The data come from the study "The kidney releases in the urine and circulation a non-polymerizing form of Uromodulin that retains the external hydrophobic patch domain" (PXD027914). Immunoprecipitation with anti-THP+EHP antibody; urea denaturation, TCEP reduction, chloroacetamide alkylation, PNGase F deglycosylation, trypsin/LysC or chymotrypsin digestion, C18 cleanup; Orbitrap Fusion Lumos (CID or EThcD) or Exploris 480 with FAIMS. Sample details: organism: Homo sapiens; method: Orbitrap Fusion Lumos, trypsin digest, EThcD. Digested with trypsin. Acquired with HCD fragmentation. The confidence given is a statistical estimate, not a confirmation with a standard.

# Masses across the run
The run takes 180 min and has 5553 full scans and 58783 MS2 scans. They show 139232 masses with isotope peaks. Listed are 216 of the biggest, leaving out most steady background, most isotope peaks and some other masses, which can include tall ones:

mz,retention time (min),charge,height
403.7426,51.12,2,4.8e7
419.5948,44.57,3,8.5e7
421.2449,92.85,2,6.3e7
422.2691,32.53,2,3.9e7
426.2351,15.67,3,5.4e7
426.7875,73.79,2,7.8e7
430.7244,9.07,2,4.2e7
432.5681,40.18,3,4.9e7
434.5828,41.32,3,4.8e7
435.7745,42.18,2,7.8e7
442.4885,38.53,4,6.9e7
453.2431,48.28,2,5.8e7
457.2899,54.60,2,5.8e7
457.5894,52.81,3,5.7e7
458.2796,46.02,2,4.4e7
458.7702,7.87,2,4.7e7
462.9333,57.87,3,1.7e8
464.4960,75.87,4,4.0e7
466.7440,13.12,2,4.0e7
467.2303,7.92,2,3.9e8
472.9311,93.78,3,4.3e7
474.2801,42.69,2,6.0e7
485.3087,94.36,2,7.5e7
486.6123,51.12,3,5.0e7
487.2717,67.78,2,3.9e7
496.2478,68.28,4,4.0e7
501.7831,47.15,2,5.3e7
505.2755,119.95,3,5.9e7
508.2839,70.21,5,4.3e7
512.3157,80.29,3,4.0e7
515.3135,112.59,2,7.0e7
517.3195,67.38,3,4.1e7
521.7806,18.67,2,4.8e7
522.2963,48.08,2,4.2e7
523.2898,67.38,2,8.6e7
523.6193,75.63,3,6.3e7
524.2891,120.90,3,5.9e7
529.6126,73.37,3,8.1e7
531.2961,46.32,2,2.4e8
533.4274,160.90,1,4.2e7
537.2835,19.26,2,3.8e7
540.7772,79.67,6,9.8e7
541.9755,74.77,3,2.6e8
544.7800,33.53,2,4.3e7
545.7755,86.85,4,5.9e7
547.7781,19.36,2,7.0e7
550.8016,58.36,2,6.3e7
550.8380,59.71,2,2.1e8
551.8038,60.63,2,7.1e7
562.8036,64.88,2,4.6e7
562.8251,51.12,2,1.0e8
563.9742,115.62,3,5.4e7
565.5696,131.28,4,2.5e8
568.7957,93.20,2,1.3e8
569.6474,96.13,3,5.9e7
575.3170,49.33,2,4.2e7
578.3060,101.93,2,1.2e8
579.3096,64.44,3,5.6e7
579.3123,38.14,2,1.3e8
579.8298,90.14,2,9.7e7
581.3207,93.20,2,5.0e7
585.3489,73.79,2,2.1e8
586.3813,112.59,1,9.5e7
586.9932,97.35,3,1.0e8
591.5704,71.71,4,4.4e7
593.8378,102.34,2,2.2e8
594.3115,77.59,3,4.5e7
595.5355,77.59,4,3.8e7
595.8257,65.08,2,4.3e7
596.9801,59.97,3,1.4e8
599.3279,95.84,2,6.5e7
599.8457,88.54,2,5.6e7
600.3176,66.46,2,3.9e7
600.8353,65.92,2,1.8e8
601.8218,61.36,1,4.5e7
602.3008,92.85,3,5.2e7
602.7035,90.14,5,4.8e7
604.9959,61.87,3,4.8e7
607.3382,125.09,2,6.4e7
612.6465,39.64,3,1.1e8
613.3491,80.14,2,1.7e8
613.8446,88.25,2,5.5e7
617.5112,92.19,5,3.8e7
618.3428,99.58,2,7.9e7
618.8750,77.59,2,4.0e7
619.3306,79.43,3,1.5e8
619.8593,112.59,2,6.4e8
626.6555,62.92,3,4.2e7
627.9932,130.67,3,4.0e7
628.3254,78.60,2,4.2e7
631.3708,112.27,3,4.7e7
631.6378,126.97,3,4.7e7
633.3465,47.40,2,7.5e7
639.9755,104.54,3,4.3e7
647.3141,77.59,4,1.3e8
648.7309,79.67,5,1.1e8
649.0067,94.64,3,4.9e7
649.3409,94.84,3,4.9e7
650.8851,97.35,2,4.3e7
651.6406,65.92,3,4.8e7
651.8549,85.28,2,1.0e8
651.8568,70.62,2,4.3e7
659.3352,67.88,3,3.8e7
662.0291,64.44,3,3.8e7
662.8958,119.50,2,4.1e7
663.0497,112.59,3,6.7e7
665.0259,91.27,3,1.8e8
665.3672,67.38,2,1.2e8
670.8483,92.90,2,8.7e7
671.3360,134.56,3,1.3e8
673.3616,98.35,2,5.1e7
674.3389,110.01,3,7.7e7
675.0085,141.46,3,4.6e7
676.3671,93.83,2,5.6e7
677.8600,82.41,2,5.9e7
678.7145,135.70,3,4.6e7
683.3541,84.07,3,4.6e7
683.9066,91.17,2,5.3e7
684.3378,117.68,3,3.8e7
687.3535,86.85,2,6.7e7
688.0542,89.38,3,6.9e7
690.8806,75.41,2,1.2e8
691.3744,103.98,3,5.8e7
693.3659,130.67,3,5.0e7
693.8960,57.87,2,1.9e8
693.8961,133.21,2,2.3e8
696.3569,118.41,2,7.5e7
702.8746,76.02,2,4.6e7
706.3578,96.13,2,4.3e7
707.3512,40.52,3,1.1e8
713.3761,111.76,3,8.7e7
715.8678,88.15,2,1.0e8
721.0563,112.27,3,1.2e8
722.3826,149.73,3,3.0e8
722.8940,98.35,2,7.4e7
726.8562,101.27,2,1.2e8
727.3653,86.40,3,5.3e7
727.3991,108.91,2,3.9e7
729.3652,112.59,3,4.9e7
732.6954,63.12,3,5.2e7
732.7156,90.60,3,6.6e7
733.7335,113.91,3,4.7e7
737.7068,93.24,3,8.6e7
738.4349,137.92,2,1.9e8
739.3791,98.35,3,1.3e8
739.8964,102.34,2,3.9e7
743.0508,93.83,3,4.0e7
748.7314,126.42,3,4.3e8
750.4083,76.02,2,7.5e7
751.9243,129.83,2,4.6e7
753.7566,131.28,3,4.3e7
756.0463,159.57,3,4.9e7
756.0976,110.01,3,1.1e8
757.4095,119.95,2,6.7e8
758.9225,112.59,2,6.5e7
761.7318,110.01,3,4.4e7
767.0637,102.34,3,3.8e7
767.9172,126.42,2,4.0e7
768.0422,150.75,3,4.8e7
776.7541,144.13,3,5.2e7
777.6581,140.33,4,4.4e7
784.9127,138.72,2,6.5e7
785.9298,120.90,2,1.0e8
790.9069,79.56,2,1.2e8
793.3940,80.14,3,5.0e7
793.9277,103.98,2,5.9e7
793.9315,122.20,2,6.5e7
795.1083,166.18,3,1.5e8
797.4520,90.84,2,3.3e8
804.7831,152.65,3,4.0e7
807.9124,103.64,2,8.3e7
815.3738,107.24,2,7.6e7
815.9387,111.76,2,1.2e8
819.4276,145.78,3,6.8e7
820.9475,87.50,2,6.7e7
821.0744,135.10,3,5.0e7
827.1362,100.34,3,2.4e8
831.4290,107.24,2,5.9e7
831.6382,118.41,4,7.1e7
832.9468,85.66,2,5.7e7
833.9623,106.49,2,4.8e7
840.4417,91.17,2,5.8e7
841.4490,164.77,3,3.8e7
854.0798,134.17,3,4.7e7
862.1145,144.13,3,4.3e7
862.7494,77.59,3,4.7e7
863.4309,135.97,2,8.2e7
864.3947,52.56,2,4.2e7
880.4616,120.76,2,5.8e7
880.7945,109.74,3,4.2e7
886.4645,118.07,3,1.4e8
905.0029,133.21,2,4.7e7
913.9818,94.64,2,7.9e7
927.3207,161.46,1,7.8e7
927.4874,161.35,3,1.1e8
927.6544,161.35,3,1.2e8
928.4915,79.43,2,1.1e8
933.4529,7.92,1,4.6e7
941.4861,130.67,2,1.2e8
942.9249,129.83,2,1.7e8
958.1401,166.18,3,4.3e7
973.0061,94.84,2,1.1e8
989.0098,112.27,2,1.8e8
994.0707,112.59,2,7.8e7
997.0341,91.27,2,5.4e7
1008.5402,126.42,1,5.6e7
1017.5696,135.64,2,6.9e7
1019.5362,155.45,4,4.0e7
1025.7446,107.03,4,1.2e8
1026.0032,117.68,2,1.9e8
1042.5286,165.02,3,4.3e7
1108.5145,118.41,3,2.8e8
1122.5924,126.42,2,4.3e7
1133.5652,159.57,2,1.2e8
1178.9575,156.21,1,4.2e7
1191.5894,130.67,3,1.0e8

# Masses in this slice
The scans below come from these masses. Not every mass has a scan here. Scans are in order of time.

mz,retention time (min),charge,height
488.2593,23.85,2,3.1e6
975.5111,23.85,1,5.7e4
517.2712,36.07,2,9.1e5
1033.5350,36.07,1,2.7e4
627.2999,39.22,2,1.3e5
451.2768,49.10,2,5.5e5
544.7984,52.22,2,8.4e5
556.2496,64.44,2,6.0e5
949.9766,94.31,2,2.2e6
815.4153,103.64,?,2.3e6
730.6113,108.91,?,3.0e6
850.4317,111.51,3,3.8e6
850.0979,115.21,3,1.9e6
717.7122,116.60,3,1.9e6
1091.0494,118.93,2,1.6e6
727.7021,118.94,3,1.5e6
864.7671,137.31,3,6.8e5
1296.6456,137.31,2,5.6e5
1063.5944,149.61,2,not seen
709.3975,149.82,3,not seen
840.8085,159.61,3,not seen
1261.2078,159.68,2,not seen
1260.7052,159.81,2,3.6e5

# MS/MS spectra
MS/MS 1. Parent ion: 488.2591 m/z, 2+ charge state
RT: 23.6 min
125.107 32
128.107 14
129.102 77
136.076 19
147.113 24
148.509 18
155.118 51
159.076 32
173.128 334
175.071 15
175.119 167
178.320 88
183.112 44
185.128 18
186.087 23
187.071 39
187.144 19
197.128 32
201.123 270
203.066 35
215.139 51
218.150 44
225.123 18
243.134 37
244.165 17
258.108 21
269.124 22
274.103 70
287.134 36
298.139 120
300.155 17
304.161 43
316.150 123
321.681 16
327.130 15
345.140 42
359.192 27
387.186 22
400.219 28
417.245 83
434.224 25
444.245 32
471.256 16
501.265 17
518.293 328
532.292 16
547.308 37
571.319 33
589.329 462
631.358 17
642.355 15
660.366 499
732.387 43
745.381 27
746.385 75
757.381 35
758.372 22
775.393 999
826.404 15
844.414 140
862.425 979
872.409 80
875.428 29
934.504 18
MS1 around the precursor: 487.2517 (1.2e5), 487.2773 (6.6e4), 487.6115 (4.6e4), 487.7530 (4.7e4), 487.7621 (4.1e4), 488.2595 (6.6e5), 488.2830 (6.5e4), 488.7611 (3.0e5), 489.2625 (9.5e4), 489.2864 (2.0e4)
Annotated peaks: [(175.119, "y1 +R"), (304.161, "y2 +E"), (417.245, "y3 +L"), (518.293, "y4 +T"), (589.329, "y5 +A"), (660.366, "y6 +A"), (775.393, "y7 +D"), (862.425, "y8 +S"), (201.123, "b2 +LS"), (316.150, "b3 +D"), (387.186, "b4 +A"), (287.134, "y2-NH3"), (400.219, "y3-NH3"), (501.265, "y4-NH3"), (571.319, "y5-H2O"), (642.355, "y6-H2O"), (321.681, "y6-H2O^2"), (757.381, "y7-H2O"), (758.372, "y7-NH3"), (844.414, "y8-H2O"), (183.112, "b2-H2O"), (298.139, "b3-H2O"), (173.128, "a2"), (359.192, "a4"), (159.076, "int(DA-CO)"), (175.071, "int(SD-CO)"), (187.071, "int(DA)"), (187.144, "int(TL-CO)"), (197.128, "int(TL-H2O)"), (203.066, "int(SD)"), (215.139, "int(TL)"), (225.123, "int(LE-H2O)"), (243.134, "int(LE)"), (258.108, "int(DAA)"), (274.103, "int(SDA)"), (345.140, "int(SDAA)")]
Best hit: LSDAATLER [99%]

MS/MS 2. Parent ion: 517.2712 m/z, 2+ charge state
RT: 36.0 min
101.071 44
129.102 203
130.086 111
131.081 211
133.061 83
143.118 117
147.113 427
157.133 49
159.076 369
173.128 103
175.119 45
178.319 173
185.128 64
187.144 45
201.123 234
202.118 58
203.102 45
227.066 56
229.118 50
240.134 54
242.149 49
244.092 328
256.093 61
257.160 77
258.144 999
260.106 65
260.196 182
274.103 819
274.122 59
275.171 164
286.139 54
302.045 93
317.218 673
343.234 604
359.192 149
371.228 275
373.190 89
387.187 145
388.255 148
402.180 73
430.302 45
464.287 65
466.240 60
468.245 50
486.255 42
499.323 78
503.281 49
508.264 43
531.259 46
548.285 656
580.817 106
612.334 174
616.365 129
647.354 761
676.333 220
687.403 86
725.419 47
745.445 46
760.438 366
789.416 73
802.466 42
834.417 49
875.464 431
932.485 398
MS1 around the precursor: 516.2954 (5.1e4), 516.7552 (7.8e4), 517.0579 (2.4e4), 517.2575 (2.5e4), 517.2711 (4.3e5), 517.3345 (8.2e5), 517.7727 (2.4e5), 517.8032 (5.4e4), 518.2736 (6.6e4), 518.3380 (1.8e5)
Annotated peaks: [(147.113, "y1 +K"), (275.171, "y2 +Q"), (388.255, "y3 +I"), (548.285, "y4 +C[+57.0215]"), (647.354, "y5 +V"), (760.438, "y6 +L"), (875.464, "y7 +D"), (932.485, "y8 +G"), (159.076, "b2 +TG"), (274.103, "b3 +D"), (387.187, "b4 +L"), (486.255, "b5 +V"), (129.102, "y1-H2O"), (130.086, "y1-NH3"), (257.160, "y2-H2O"), (258.144, "y2-NH3"), (371.228, "y3-NH3"), (531.259, "y4-NH3"), (256.093, "b3-H2O"), (468.245, "b5-H2O"), (131.081, "a2"), (359.192, "a4"), (508.264, "prec-H2O^2"), (201.123, "int(DL-CO)"), (229.118, "int(DL)"), (242.149, "int(IQ)"), (260.106, "int(VC[+57.0215])"), (274.122, "int(C[+57.0215]I)"), (286.139, "int(GDL)"), (373.190, "int(LVC[+57.0215])"), (402.180, "int(C[+57.0215]IQ)"), (101.071, "Q immonium")]
Best hit: TGDLVC[+57.0215]IQK [99%]

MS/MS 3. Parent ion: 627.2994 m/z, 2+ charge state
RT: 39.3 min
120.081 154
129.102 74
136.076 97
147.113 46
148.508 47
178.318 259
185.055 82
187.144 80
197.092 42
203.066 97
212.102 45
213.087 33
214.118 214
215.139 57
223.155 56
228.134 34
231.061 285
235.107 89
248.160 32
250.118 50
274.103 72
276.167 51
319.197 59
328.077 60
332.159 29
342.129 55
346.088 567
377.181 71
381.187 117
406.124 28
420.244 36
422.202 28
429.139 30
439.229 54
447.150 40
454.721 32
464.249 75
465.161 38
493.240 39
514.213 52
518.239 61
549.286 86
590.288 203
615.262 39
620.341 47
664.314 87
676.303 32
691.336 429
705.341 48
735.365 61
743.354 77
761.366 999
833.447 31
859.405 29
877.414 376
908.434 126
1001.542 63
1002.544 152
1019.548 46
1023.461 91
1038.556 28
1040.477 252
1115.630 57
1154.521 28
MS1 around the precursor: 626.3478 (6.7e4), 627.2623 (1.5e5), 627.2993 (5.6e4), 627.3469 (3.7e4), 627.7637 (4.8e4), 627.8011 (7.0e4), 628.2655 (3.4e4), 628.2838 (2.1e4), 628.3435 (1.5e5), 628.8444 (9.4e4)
Annotated peaks: [(276.167, "y2 +TR"), (590.288, "y5 +GQE"), (691.336, "y6 +T"), (877.414, "y7 +W"), (1040.477, "y8 +Y"), (1154.521, "y9 +N"), (214.118, "b2 +VN"), (377.181, "b3 +Y"), (664.314, "b5 +WT"), (859.405, "y7-H2O"), (197.092, "b2-NH3"), (136.076, "Y immonium")]
Best hit: VNYWTGQETR [99%]

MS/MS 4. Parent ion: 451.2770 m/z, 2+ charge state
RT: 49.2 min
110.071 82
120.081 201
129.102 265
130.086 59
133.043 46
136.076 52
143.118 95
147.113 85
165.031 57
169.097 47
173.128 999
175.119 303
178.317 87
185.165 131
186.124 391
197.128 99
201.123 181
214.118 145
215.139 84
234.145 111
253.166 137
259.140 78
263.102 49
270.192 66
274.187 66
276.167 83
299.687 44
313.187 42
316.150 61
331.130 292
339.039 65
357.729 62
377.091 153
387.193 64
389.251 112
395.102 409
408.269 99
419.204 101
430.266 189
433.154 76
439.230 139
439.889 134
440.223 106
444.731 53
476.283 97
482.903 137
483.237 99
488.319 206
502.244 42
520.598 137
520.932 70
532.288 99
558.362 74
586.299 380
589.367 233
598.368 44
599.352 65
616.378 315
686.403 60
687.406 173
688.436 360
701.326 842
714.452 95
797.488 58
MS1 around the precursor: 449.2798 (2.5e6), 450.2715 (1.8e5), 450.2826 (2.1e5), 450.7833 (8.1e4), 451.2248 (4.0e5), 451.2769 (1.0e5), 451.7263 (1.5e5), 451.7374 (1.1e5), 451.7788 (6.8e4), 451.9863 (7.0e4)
Annotated peaks: [(147.113, "y1 +K"), (234.145, "y2 +S"), (476.283, "y4 +NK"), (589.367, "y5 +L"), (688.436, "y6 +V"), (214.118, "b2 +NV"), (313.187, "b3 +V"), (129.102, "y1-H2O"), (130.086, "y1-NH3"), (186.124, "a2")]
Best hit: NVVLNKSK [75%]

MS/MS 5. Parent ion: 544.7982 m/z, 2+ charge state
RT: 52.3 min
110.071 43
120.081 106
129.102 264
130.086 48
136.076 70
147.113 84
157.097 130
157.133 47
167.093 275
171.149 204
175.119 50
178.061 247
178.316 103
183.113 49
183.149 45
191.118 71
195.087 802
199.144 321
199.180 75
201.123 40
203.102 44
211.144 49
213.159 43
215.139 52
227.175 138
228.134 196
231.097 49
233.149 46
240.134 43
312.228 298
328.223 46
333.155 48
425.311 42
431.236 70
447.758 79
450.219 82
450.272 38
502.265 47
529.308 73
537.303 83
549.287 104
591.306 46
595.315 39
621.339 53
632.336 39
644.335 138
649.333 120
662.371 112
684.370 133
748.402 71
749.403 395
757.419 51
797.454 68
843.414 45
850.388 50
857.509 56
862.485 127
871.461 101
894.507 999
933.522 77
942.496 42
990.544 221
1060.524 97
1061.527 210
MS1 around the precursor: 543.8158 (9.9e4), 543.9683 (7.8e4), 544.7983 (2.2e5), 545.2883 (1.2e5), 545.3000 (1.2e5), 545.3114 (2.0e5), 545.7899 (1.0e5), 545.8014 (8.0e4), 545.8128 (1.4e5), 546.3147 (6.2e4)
Annotated peaks: [(147.113, "y1 +K"), (450.272, "y4 +GFV"), (537.303, "y5 +S"), (684.370, "y6 +F"), (797.454, "y7 +L"), (894.507, "y8 +P"), (447.758, "y8^2"), (195.087, "b2 +GH"), (843.414, "b8"), (129.102, "y1-H2O"), (130.086, "y1-NH3"), (167.093, "a2"), (502.265, "int(PLFSG)"), (649.333, "int(PLFSGF)"), (110.071, "H immonium"), (120.081, "F immonium")]
Best hit: GHPLFSGFVK [99%]

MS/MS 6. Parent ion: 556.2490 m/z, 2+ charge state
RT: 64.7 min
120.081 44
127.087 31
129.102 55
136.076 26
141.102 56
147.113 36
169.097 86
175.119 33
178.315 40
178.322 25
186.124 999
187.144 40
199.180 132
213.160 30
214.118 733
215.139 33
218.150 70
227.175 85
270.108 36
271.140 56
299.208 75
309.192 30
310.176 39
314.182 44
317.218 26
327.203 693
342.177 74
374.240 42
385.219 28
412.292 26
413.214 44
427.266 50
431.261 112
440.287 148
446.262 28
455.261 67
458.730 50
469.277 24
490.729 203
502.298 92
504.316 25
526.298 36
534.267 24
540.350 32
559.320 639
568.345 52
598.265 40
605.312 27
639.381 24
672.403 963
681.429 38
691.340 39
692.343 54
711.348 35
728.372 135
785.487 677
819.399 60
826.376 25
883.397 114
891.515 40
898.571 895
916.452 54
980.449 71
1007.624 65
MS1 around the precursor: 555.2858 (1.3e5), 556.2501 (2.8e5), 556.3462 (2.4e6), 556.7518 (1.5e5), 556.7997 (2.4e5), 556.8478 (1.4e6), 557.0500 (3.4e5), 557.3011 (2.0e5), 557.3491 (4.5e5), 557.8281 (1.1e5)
Annotated peaks: [(175.119, "y1 +R"), (598.265, "y4 +FM[+15.9949]E"), (711.348, "y5 +L"), (826.376, "y6 +D"), (883.397, "y7 +G"), (980.449, "y8 +P"), (490.729, "y8^2"), (534.267, "y4-CH4SO"), (819.399, "y7-CH4SO"), (916.452, "y8-CH4SO"), (458.730, "y8-CH4SO^2"), (120.081, "F immonium")]
Best hit: MPGDLFM[+15.9949]ER [90%]
Likely also present: NVLIIGAGGVAK (2+, m/z 556.35): y1 147.113, b2 214.118, y2 218.150, y3 317.218, b3 327.203, y4 374.240, y5 431.261, b4 440.287, y6 502.298, y7 559.320, y8 672.403, b7 681.429, y9 785.487, y10 898.571

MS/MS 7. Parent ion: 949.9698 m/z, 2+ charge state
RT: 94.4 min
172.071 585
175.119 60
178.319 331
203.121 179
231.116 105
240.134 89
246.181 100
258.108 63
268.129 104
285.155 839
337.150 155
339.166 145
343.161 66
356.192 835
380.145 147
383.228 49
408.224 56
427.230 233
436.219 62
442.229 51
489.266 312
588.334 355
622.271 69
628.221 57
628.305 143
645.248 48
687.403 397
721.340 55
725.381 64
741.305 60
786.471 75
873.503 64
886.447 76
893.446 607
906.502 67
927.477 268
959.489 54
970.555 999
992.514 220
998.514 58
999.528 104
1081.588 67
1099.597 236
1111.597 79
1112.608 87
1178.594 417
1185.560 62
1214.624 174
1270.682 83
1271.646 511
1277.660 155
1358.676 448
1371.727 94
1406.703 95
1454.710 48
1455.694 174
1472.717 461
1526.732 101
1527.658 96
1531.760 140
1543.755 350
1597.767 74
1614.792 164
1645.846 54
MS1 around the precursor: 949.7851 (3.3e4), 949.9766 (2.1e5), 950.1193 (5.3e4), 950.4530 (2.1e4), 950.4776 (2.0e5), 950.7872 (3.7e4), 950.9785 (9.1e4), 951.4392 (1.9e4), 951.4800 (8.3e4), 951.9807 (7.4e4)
Annotated peaks: [(175.119, "y1 +R"), (893.446, "y7"), (992.514, "y8 +V"), (1178.594, "y9 +W"), (1277.660, "y10 +V"), (1406.703, "y11 +E"), (380.145, "b3 +TYD"), (622.271, "b5 +LE"), (721.340, "b6 +V")]
Best hit: TYDLEVWVPSQDKYR [99%]

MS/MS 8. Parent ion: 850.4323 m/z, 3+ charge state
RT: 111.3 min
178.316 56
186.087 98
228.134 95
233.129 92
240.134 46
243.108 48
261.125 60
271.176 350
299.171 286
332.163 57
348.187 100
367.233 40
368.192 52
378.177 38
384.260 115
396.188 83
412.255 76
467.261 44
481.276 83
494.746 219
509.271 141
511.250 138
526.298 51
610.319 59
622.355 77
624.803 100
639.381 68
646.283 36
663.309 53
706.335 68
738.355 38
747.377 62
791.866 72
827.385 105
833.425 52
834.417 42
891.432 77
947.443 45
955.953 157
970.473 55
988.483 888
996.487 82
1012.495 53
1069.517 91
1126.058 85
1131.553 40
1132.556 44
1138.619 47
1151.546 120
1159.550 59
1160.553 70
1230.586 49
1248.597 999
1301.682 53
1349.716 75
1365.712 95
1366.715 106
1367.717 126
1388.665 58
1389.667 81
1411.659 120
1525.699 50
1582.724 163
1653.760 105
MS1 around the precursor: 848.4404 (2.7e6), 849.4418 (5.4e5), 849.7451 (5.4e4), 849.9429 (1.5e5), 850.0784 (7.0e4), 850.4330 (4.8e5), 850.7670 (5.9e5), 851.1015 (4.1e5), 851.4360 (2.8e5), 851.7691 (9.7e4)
Annotated peaks: [(348.187, "y4"), (511.250, "y5 +Y"), (610.319, "y6 +V"), (747.377, "y7 +H"), (891.432, "y9 +GS"), (988.483, "y10 +P"), (494.746, "y10^2"), (1151.546, "y11 +Y"), (1248.597, "y12 +P"), (624.803, "y12^2"), (1411.659, "y13 +Y"), (706.335, "y13^2"), (1525.699, "y14 +N"), (1582.724, "y15 +G"), (791.866, "y15^2"), (1653.760, "y16 +A"), (827.385, "y16^2"), (955.953, "y19^2 +GSI"), (1012.495, "y20^2 +L"), (1069.517, "y21^2 +N"), (1126.058, "y22^2 +I"), (186.087, "b3 +GAG"), (299.171, "b4 +I"), (412.255, "b5 +I"), (526.298, "b6 +N"), (639.381, "b7 +L"), (1138.619, "b13"), (1301.682, "b14 +Y"), (1230.586, "y12-H2O"), (947.443, "y19-NH3^2"), (509.271, "b6-NH3"), (622.355, "b7-NH3"), (271.176, "a4"), (384.260, "a5"), (228.134, "int(IN)"), (233.129, "int(YP-CO)"), (243.108, "int(AGN)"), (261.125, "int(YP)")]
Best hit: GAGIINLGSIAGNYPYPGSHVYGGSK [99%]
Likely also present: RQGVTSFGYYPDNFLENSPDLK (3+, m/z 849.74): b8 833.425, b9 996.487, b10 1159.550, y12 1388.665

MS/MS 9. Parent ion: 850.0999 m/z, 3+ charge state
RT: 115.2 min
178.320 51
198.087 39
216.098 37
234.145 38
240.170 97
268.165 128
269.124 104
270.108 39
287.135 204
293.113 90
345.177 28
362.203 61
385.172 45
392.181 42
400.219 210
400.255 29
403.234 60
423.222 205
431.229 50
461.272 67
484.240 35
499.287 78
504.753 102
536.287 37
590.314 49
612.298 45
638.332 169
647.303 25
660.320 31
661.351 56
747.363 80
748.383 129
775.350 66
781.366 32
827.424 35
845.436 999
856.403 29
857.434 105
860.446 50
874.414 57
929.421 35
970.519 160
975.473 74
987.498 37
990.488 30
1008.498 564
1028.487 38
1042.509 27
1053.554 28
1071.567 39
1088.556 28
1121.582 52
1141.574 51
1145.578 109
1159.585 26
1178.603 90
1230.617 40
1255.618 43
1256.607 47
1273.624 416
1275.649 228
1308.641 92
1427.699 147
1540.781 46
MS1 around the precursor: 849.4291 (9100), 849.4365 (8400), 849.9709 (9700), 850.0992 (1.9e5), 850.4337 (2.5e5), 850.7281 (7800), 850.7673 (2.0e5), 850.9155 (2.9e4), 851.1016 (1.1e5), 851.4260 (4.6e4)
Annotated peaks: none made
Best hit: not identified

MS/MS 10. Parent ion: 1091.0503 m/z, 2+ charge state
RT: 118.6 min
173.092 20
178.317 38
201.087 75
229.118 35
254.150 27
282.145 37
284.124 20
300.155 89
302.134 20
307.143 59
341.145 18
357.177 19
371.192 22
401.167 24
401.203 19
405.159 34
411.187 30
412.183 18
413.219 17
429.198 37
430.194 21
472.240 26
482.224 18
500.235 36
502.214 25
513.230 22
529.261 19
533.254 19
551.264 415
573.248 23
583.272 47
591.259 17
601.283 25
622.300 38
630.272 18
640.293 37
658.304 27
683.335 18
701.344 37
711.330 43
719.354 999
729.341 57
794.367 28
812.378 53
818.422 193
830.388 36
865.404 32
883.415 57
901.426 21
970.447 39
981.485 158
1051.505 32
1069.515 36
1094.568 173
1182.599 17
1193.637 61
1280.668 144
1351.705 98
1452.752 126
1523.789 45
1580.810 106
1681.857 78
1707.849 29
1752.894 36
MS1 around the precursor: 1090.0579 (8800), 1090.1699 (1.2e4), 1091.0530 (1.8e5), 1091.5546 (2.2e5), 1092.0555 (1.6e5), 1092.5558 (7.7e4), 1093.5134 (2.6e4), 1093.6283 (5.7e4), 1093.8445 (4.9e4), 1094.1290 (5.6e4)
Annotated peaks: [(307.143, "y2 +C[+57.0215]K"), (551.264, "y4 +PF"), (622.300, "y5 +A"), (719.354, "y6 +P"), (818.422, "y7 +V"), (981.485, "y8 +Y"), (1094.568, "y9 +I"), (1193.637, "y10 +V"), (1280.668, "y11 +S"), (1351.705, "y12 +A"), (1452.752, "y13 +T"), (1523.789, "y14 +A"), (1580.810, "y15 +G"), (1681.857, "y16 +T"), (1752.894, "y17 +A"), (201.087, "b2 +EA"), (300.155, "b3 +V"), (429.198, "b4 +E"), (500.235, "b5 +A"), (601.283, "b6 +T"), (658.304, "b7 +G"), (729.341, "b8 +A"), (830.388, "b9 +T"), (901.426, "b10 +A"), (533.254, "y4-H2O"), (282.145, "b3-H2O"), (411.187, "b4-H2O"), (482.224, "b5-H2O"), (583.272, "b6-H2O"), (640.293, "b7-H2O"), (711.330, "b8-H2O"), (812.378, "b9-H2O"), (883.415, "b10-H2O"), (970.447, "b11-H2O"), (1069.515, "b12-H2O"), (1182.599, "b13-H2O"), (173.092, "a2"), (401.203, "a4"), (472.240, "a5"), (701.344, "a8"), (229.118, "int(VE)"), (284.124, "int(EAT-H2O)"), (302.134, "int(EAT)"), (371.192, "int(AVEA)"), (405.159, "int(PFC[+57.0215])"), (413.219, "int(PAPF)"), (573.248, "int(PAPFC[+57.0215])")]
Best hit: EAVEATGATASVIYVPAPFC[+57.0215]K [99%]

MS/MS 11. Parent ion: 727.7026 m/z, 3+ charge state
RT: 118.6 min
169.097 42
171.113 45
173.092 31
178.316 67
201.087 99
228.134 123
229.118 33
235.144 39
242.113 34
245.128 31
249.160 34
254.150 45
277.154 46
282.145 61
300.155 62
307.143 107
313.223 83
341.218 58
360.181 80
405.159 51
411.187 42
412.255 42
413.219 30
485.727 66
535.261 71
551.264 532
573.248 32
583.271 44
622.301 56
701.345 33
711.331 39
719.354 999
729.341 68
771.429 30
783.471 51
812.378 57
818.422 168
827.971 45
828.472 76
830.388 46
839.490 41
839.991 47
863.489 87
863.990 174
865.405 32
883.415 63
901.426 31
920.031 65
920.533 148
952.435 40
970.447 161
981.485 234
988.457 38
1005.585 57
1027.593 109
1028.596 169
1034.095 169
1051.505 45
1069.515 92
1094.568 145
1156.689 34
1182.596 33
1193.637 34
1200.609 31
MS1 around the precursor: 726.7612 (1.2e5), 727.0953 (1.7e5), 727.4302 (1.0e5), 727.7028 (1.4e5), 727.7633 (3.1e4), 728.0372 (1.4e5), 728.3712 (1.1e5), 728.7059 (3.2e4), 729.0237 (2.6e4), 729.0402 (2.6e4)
The same neutral mass as scan 10, in a different charge state and at about the same time. The peaks in common include scan 10's y2, y4, y5, y6, y7, y8, y9 and y10.
Annotated peaks: [(307.143, "y2 +C[+57.0215]K"), (551.264, "y4 +PF"), (622.301, "y5 +A"), (719.354, "y6 +P"), (360.181, "y6^2"), (818.422, "y7 +V"), (981.485, "y8 +Y"), (1094.568, "y9 +I"), (1193.637, "y10 +V"), (201.087, "b2 +EA"), (300.155, "b3 +V"), (729.341, "b8"), (830.388, "b9 +T"), (901.426, "b10 +A"), (988.457, "b11 +S"), (1200.609, "b13 +VI"), (282.145, "b3-H2O"), (411.187, "b4-H2O"), (583.271, "b6-H2O"), (711.331, "b8-H2O"), (812.378, "b9-H2O"), (883.415, "b10-H2O"), (970.447, "b11-H2O"), (1069.515, "b12-H2O"), (1182.596, "b13-H2O"), (173.092, "a2"), (701.345, "a8"), (169.097, "int(PA)"), (229.118, "int(VE)"), (245.128, "int(PF)"), (249.160, "int(IY-CO)"), (277.154, "int(IY)"), (405.159, "int(PFC[+57.0215])"), (413.219, "int(PAPF)"), (573.248, "int(PAPFC[+57.0215])")]
Best hit: EAVEATGATASVIYVPAPFC[+57.0215]K [99%]
Likely also present: IGGLLALQDAAKPFPLQAQVK (3+, m/z 726.76): b2 171.113, b3 228.134, b4 341.218, y7 783.471, y9 1027.593

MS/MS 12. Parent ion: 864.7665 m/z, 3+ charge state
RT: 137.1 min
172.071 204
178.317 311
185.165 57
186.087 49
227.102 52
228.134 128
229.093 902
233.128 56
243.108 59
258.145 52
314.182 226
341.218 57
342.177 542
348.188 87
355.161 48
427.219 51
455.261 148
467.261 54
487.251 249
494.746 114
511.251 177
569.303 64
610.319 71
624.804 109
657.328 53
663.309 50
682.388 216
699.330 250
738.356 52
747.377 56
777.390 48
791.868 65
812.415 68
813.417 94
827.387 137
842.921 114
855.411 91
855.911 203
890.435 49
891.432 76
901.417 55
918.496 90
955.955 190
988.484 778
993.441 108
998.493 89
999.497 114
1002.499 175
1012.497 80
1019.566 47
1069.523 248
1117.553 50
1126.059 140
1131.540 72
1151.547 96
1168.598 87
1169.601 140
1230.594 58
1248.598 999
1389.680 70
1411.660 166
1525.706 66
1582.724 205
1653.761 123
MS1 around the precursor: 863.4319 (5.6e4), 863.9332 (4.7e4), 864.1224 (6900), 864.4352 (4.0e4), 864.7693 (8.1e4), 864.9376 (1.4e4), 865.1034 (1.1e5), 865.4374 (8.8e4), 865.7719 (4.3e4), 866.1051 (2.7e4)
Relative to scan 8, the neutral mass is about 43.00 Da heavier. Shared peaks include scan 8's y15, y15^2, y16, y16^2, y19^2, y20^2, y21^2 and y22^2. Shifted by that mass: that scan's b3 to 229.093, b4 to 342.177, b5 to 455.261, b6 to 569.303, b7 to 682.388.
Annotated peaks: [(348.188, "y4"), (511.251, "y5 +Y"), (610.319, "y6 +V"), (747.377, "y7 +H"), (891.432, "y9 +GS"), (988.484, "y10 +P"), (494.746, "y10^2"), (1151.547, "y11 +Y"), (1248.598, "y12 +P"), (624.804, "y12^2"), (1411.660, "y13 +Y"), (1525.706, "y14 +N"), (1582.724, "y15 +G"), (791.868, "y15^2"), (1653.761, "y16 +A"), (827.387, "y16^2"), (955.955, "y19^2 +GSI"), (1012.497, "y20^2 +L"), (1069.523, "y21^2 +N"), (1126.059, "y22^2 +I"), (172.071, "b2 +[+43.0058]-GA"), (229.093, "b3 +G"), (342.177, "b4 +I"), (455.261, "b5 +I"), (569.303, "b6 +N"), (682.388, "b7 +L"), (1230.594, "y12-H2O"), (1117.553, "y22-NH3^2"), (314.182, "a4"), (228.134, "int(IN)"), (243.108, "int(AGN)"), (258.145, "int(LGS)"), (341.218, "int(IIN)")]
Best hit: [+43.0058]-GAGIINLGSIAGNYPYPGSHVYGGSK [90%]

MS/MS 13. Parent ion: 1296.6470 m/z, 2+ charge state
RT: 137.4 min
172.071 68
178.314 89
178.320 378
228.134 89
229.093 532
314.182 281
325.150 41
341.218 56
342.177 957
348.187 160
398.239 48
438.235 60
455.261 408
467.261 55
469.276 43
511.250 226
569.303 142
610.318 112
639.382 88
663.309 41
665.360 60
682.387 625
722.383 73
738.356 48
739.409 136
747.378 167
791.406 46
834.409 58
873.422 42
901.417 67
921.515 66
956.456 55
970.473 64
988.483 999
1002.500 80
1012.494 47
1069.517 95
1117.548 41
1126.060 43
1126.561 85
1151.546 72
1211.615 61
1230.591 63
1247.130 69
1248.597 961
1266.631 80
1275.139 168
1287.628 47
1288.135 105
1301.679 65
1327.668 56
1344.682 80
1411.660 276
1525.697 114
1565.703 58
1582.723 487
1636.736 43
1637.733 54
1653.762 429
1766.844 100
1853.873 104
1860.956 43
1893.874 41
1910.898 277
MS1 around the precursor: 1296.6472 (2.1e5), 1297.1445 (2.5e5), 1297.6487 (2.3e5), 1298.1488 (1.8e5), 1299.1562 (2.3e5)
Same neutral mass as scan 12, in a different charge state and at about the same time. Recurring here: scan 12's y12, y13, y14, y15, y16, y20^2, y21^2 and y22^2.
Annotated peaks: [(348.187, "y4"), (511.250, "y5 +Y"), (610.318, "y6 +V"), (747.378, "y7 +H"), (834.409, "y8 +S"), (988.483, "y10 +PG"), (1151.546, "y11 +Y"), (1248.597, "y12 +P"), (1411.660, "y13 +Y"), (1525.697, "y14 +N"), (1582.723, "y15 +G"), (1653.762, "y16 +A"), (1766.844, "y17 +I"), (1853.873, "y18 +S"), (1910.898, "y19 +G"), (1012.494, "y20^2 +L"), (1069.517, "y21^2 +N"), (1126.060, "y22^2 +I"), (172.071, "b2 +[+43.0058]-GA"), (229.093, "b3 +G"), (342.177, "b4 +I"), (455.261, "b5 +I"), (569.303, "b6 +N"), (682.387, "b7 +L"), (739.409, "b8 +G"), (1344.682, "b14"), (873.422, "y9-H2O"), (970.473, "y10-H2O"), (1230.591, "y12-H2O"), (1565.703, "y15-NH3"), (1636.736, "y16-NH3"), (1893.874, "y19-NH3"), (1117.548, "y22-NH3^2"), (665.360, "b7-NH3"), (722.383, "b8-NH3"), (921.515, "b10-H2O"), (1327.668, "b14-NH3"), (314.182, "a4"), (1287.628, "prec-H2O^2"), (1288.135, "prec-NH3^2"), (228.134, "int(IN)"), (341.218, "int(IIN)"), (398.239, "int(GIIN)"), (1126.561, "y22^2+i"), (1637.733, "y16-NH3+i")]
Best hit: [+43.0058]-GAGIINLGSIAGNYPYPGSHVYGGSK [85%]

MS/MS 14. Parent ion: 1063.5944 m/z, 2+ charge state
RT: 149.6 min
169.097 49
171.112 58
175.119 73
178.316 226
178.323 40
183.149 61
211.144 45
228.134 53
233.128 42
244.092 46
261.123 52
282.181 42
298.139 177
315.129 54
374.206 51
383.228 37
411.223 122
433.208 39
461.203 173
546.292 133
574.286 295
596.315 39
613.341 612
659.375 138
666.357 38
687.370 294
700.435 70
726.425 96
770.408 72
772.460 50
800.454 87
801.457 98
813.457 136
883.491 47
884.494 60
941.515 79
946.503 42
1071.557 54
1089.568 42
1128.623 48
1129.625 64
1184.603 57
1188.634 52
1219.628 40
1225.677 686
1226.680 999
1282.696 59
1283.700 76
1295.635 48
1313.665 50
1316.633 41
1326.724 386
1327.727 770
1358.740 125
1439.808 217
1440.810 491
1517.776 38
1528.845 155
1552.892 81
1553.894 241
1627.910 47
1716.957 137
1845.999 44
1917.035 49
Annotated peaks: [(175.119, "y1 +R"), (700.435, "y6"), (1128.623, "y10"), (1225.677, "y11 +P"), (613.341, "y11^2"), (1326.724, "y12 +T"), (1439.808, "y13 +I"), (1552.892, "y14 +L"), (211.144, "b2 +LP"), (282.181, "b3 +A"), (411.223, "b4 +E"), (574.286, "b5 +Y"), (687.370, "b6 +L"), (800.454, "b7 +I"), (883.491, "b8-H2O"), (183.149, "a2"), (383.228, "a4"), (546.292, "a5"), (659.375, "a6"), (772.460, "a7"), (298.139, "int(PAE)"), (461.203, "int(PAEY)"), (1129.625, "y10+i"), (1226.680, "y11+i")]
Best hit: LPAEYLITPGELETPTLLR [99%]

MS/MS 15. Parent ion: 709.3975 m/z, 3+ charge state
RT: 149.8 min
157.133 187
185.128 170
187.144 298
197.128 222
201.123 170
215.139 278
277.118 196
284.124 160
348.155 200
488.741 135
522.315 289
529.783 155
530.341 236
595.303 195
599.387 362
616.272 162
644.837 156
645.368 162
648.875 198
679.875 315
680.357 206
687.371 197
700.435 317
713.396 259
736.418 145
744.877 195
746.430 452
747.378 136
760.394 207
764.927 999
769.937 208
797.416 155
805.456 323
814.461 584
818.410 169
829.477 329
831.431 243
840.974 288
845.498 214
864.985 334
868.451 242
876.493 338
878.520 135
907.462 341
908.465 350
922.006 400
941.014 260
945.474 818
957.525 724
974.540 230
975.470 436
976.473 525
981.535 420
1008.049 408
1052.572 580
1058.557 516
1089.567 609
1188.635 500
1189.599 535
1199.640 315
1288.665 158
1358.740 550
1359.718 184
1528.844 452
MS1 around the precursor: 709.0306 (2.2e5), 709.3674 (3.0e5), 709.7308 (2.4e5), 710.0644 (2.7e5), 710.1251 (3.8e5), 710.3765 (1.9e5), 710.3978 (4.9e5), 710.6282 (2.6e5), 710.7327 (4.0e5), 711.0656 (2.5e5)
Annotated peaks: [(599.387, "y5"), (700.435, "y6 +T"), (829.477, "y7 +E"), (687.371, "b6")]
Best hit: LPAEYLITPGELETPTLLR [60%]
Likely also present: LASLREPVDAFFEAVMINADDAGVRK (4+, m/z 709.37): b2 185.128, y5 530.341, y6 645.368, y7 760.394, y8 831.431, y9 945.474, b9 981.535, b10 1052.572, y10 1058.557, y11 1189.599, b11 1199.640, y12 1288.665

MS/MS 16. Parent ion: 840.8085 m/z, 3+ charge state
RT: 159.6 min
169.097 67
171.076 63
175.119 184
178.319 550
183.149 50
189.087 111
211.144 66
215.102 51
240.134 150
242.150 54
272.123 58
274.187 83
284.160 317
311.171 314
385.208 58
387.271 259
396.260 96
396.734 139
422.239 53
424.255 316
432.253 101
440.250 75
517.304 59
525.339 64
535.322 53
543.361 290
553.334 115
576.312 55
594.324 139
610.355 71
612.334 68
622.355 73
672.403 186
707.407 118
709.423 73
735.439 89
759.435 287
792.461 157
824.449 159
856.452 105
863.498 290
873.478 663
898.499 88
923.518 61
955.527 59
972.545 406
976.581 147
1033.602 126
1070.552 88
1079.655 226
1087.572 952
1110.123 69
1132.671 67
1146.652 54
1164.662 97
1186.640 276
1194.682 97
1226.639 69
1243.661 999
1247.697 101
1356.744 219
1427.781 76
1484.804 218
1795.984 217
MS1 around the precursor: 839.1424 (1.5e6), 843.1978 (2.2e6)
Annotated peaks: [(175.119, "y1 +R"), (274.187, "y2 +V"), (387.271, "y3 +L"), (543.361, "y5 +GV"), (672.403, "y6 +E"), (759.435, "y7 +S"), (873.478, "y8 +N"), (972.545, "y9 +V"), (1087.572, "y10 +D"), (1186.640, "y11 +V"), (1243.661, "y12 +G"), (1356.744, "y13 +L"), (1427.781, "y14 +A"), (1484.804, "y15 +G"), (1795.984, "y18 +PTL"), (898.499, "y18^2"), (1110.123, "y23^2"), (189.087, "b2 +ST"), (612.334, "b7"), (923.518, "b10 +LPT"), (1164.662, "b13 +LGA"), (856.452, "y8-NH3"), (955.527, "y9-NH3"), (1070.552, "y10-NH3"), (1226.639, "y12-NH3"), (171.076, "b2-H2O"), (284.160, "b3-H2O"), (594.324, "b7-H2O"), (707.407, "b8-H2O"), (1146.652, "b13-H2O"), (169.097, "int(PA)"), (183.149, "int(IP-CO)"), (211.144, "int(IP)"), (215.102, "int(VD)"), (240.134, "int(PAA)"), (242.150, "int(LGA)"), (272.123, "int(GVD)"), (311.171, "int(PAAA)"), (385.208, "int(LGVD)"), (424.255, "int(PAAAL)"), (440.250, "int(PTLGA)"), (553.334, "int(PTLGAL)")]
Best hit: STIPAAALPTLGALGVDVNSEGVLVR [99%]

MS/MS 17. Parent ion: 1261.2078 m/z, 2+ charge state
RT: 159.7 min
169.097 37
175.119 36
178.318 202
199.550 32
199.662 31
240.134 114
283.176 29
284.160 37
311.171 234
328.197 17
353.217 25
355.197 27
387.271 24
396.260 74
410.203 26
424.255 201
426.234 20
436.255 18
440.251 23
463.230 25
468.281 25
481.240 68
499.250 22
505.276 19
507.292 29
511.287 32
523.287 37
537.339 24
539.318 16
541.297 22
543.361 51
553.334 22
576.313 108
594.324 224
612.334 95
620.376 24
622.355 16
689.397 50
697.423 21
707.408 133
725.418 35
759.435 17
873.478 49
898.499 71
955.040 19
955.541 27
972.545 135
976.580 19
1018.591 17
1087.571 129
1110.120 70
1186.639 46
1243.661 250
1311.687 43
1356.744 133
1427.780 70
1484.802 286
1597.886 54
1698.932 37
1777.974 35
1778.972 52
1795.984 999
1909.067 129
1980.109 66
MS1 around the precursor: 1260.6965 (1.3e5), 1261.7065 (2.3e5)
Annotated peaks: [(175.119, "y1 +R"), (387.271, "y3 +LV"), (543.361, "y5 +GV"), (759.435, "y7 +SE"), (873.478, "y8 +N"), (972.545, "y9 +V"), (1087.571, "y10 +D"), (1186.639, "y11 +V"), (1243.661, "y12 +G"), (1356.744, "y13 +L"), (1427.780, "y14 +A"), (1484.802, "y15 +G"), (1597.886, "y16 +L"), (1698.932, "y17 +T"), (1795.984, "y18 +P"), (898.499, "y18^2"), (1909.067, "y19 +L"), (955.040, "y19^2"), (1980.109, "y20 +A"), (1110.120, "y23^2 +PAA"), (541.297, "b6"), (612.334, "b7 +A"), (725.418, "b8 +L"), (1777.974, "y18-H2O"), (1778.972, "y18-NH3"), (284.160, "b3-H2O"), (523.287, "b6-H2O"), (594.324, "b7-H2O"), (707.408, "b8-H2O"), (1018.591, "b11-H2O"), (697.423, "a8"), (169.097, "int(PA)"), (240.134, "int(PAA)"), (311.171, "int(PAAA)"), (353.217, "int(IPAA)"), (424.255, "int(PAAAL)"), (440.251, "int(PTLGA)"), (553.334, "int(PTLGAL)"), (955.541, "y19^2+i")]
Best hit: STIPAAALPTLGALGVDVNSEGVLVR with an M+1 precursor [99%]

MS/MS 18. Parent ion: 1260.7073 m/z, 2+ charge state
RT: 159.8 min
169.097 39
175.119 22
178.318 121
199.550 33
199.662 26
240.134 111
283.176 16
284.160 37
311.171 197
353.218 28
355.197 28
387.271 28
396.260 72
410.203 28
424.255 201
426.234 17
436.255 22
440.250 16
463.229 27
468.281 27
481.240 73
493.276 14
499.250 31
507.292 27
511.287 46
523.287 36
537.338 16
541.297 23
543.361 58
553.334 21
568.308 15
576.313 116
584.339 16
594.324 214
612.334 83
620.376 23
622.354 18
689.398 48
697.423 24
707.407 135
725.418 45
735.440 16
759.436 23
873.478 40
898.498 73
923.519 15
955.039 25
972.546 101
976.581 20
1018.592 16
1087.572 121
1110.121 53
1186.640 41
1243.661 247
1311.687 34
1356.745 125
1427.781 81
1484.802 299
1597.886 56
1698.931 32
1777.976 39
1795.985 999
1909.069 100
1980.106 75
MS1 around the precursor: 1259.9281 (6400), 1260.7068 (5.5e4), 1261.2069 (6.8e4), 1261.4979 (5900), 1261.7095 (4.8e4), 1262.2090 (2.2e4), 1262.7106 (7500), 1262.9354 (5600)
Same neutral mass as scan 16, at another charge and at about the same time. The peaks in common include that scan's y11, y12, y13, y14, y15, y18, y18^2 and y23^2.
Annotated peaks: [(175.119, "y1 +R"), (387.271, "y3 +LV"), (543.361, "y5 +GV"), (759.436, "y7 +SE"), (873.478, "y8 +N"), (972.546, "y9 +V"), (1087.572, "y10 +D"), (1186.640, "y11 +V"), (1243.661, "y12 +G"), (1356.745, "y13 +L"), (1427.781, "y14 +A"), (1484.802, "y15 +G"), (1597.886, "y16 +L"), (1698.931, "y17 +T"), (1795.985, "y18 +P"), (898.498, "y18^2"), (1909.069, "y19 +L"), (955.039, "y19^2"), (1980.106, "y20 +A"), (1110.121, "y23^2 +PAA"), (541.297, "b6"), (612.334, "b7 +A"), (725.418, "b8 +L"), (923.519, "b10 +PT"), (1777.976, "y18-H2O"), (284.160, "b3-H2O"), (523.287, "b6-H2O"), (594.324, "b7-H2O"), (707.407, "b8-H2O"), (1018.592, "b11-H2O"), (584.339, "a7"), (697.423, "a8"), (169.097, "int(PA)"), (240.134, "int(PAA)"), (311.171, "int(PAAA)"), (353.218, "int(IPAA)"), (424.255, "int(PAAAL)"), (440.250, "int(PTLGA)"), (553.334, "int(PTLGAL)")]
Best hit: STIPAAALPTLGALGVDVNSEGVLVR [99%]

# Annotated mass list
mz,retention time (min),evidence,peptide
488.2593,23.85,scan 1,LSDAATLER
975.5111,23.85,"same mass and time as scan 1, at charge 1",LSDAATLER
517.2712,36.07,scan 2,TGDLVC[+57.0215]IQK
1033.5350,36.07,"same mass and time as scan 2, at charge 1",TGDLVC[+57.0215]IQK
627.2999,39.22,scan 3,VNYWTGQETR
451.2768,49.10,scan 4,NVVLNKSK (uncertain)
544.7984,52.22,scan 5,GHPLFSGFVK
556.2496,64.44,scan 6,MPGDLFM[+15.9949]ER
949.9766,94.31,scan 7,TYDLEVWVPSQDKYR
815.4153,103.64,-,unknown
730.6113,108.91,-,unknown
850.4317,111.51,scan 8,GAGIINLGSIAGNYPYPGSHVYGGSK
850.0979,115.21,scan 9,unknown
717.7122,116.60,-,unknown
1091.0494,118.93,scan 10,EAVEATGATASVIYVPAPFC[+57.0215]K
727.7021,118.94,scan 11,EAVEATGATASVIYVPAPFC[+57.0215]K
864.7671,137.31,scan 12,[+43.0058]-GAGIINLGSIAGNYPYPGSHVYGGSK
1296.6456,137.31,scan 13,[+43.0058]-GAGIINLGSIAGNYPYPGSHVYGGSK
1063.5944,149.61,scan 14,LPAEYLITPGELETPTLLR
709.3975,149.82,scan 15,LPAEYLITPGELETPTLLR (uncertain)
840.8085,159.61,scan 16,STIPAAALPTLGALGVDVNSEGVLVR
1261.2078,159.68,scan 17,STIPAAALPTLGALGVDVNSEGVLVR with an M+1 precursor
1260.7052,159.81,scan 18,STIPAAALPTLGALGVDVNSEGVLVR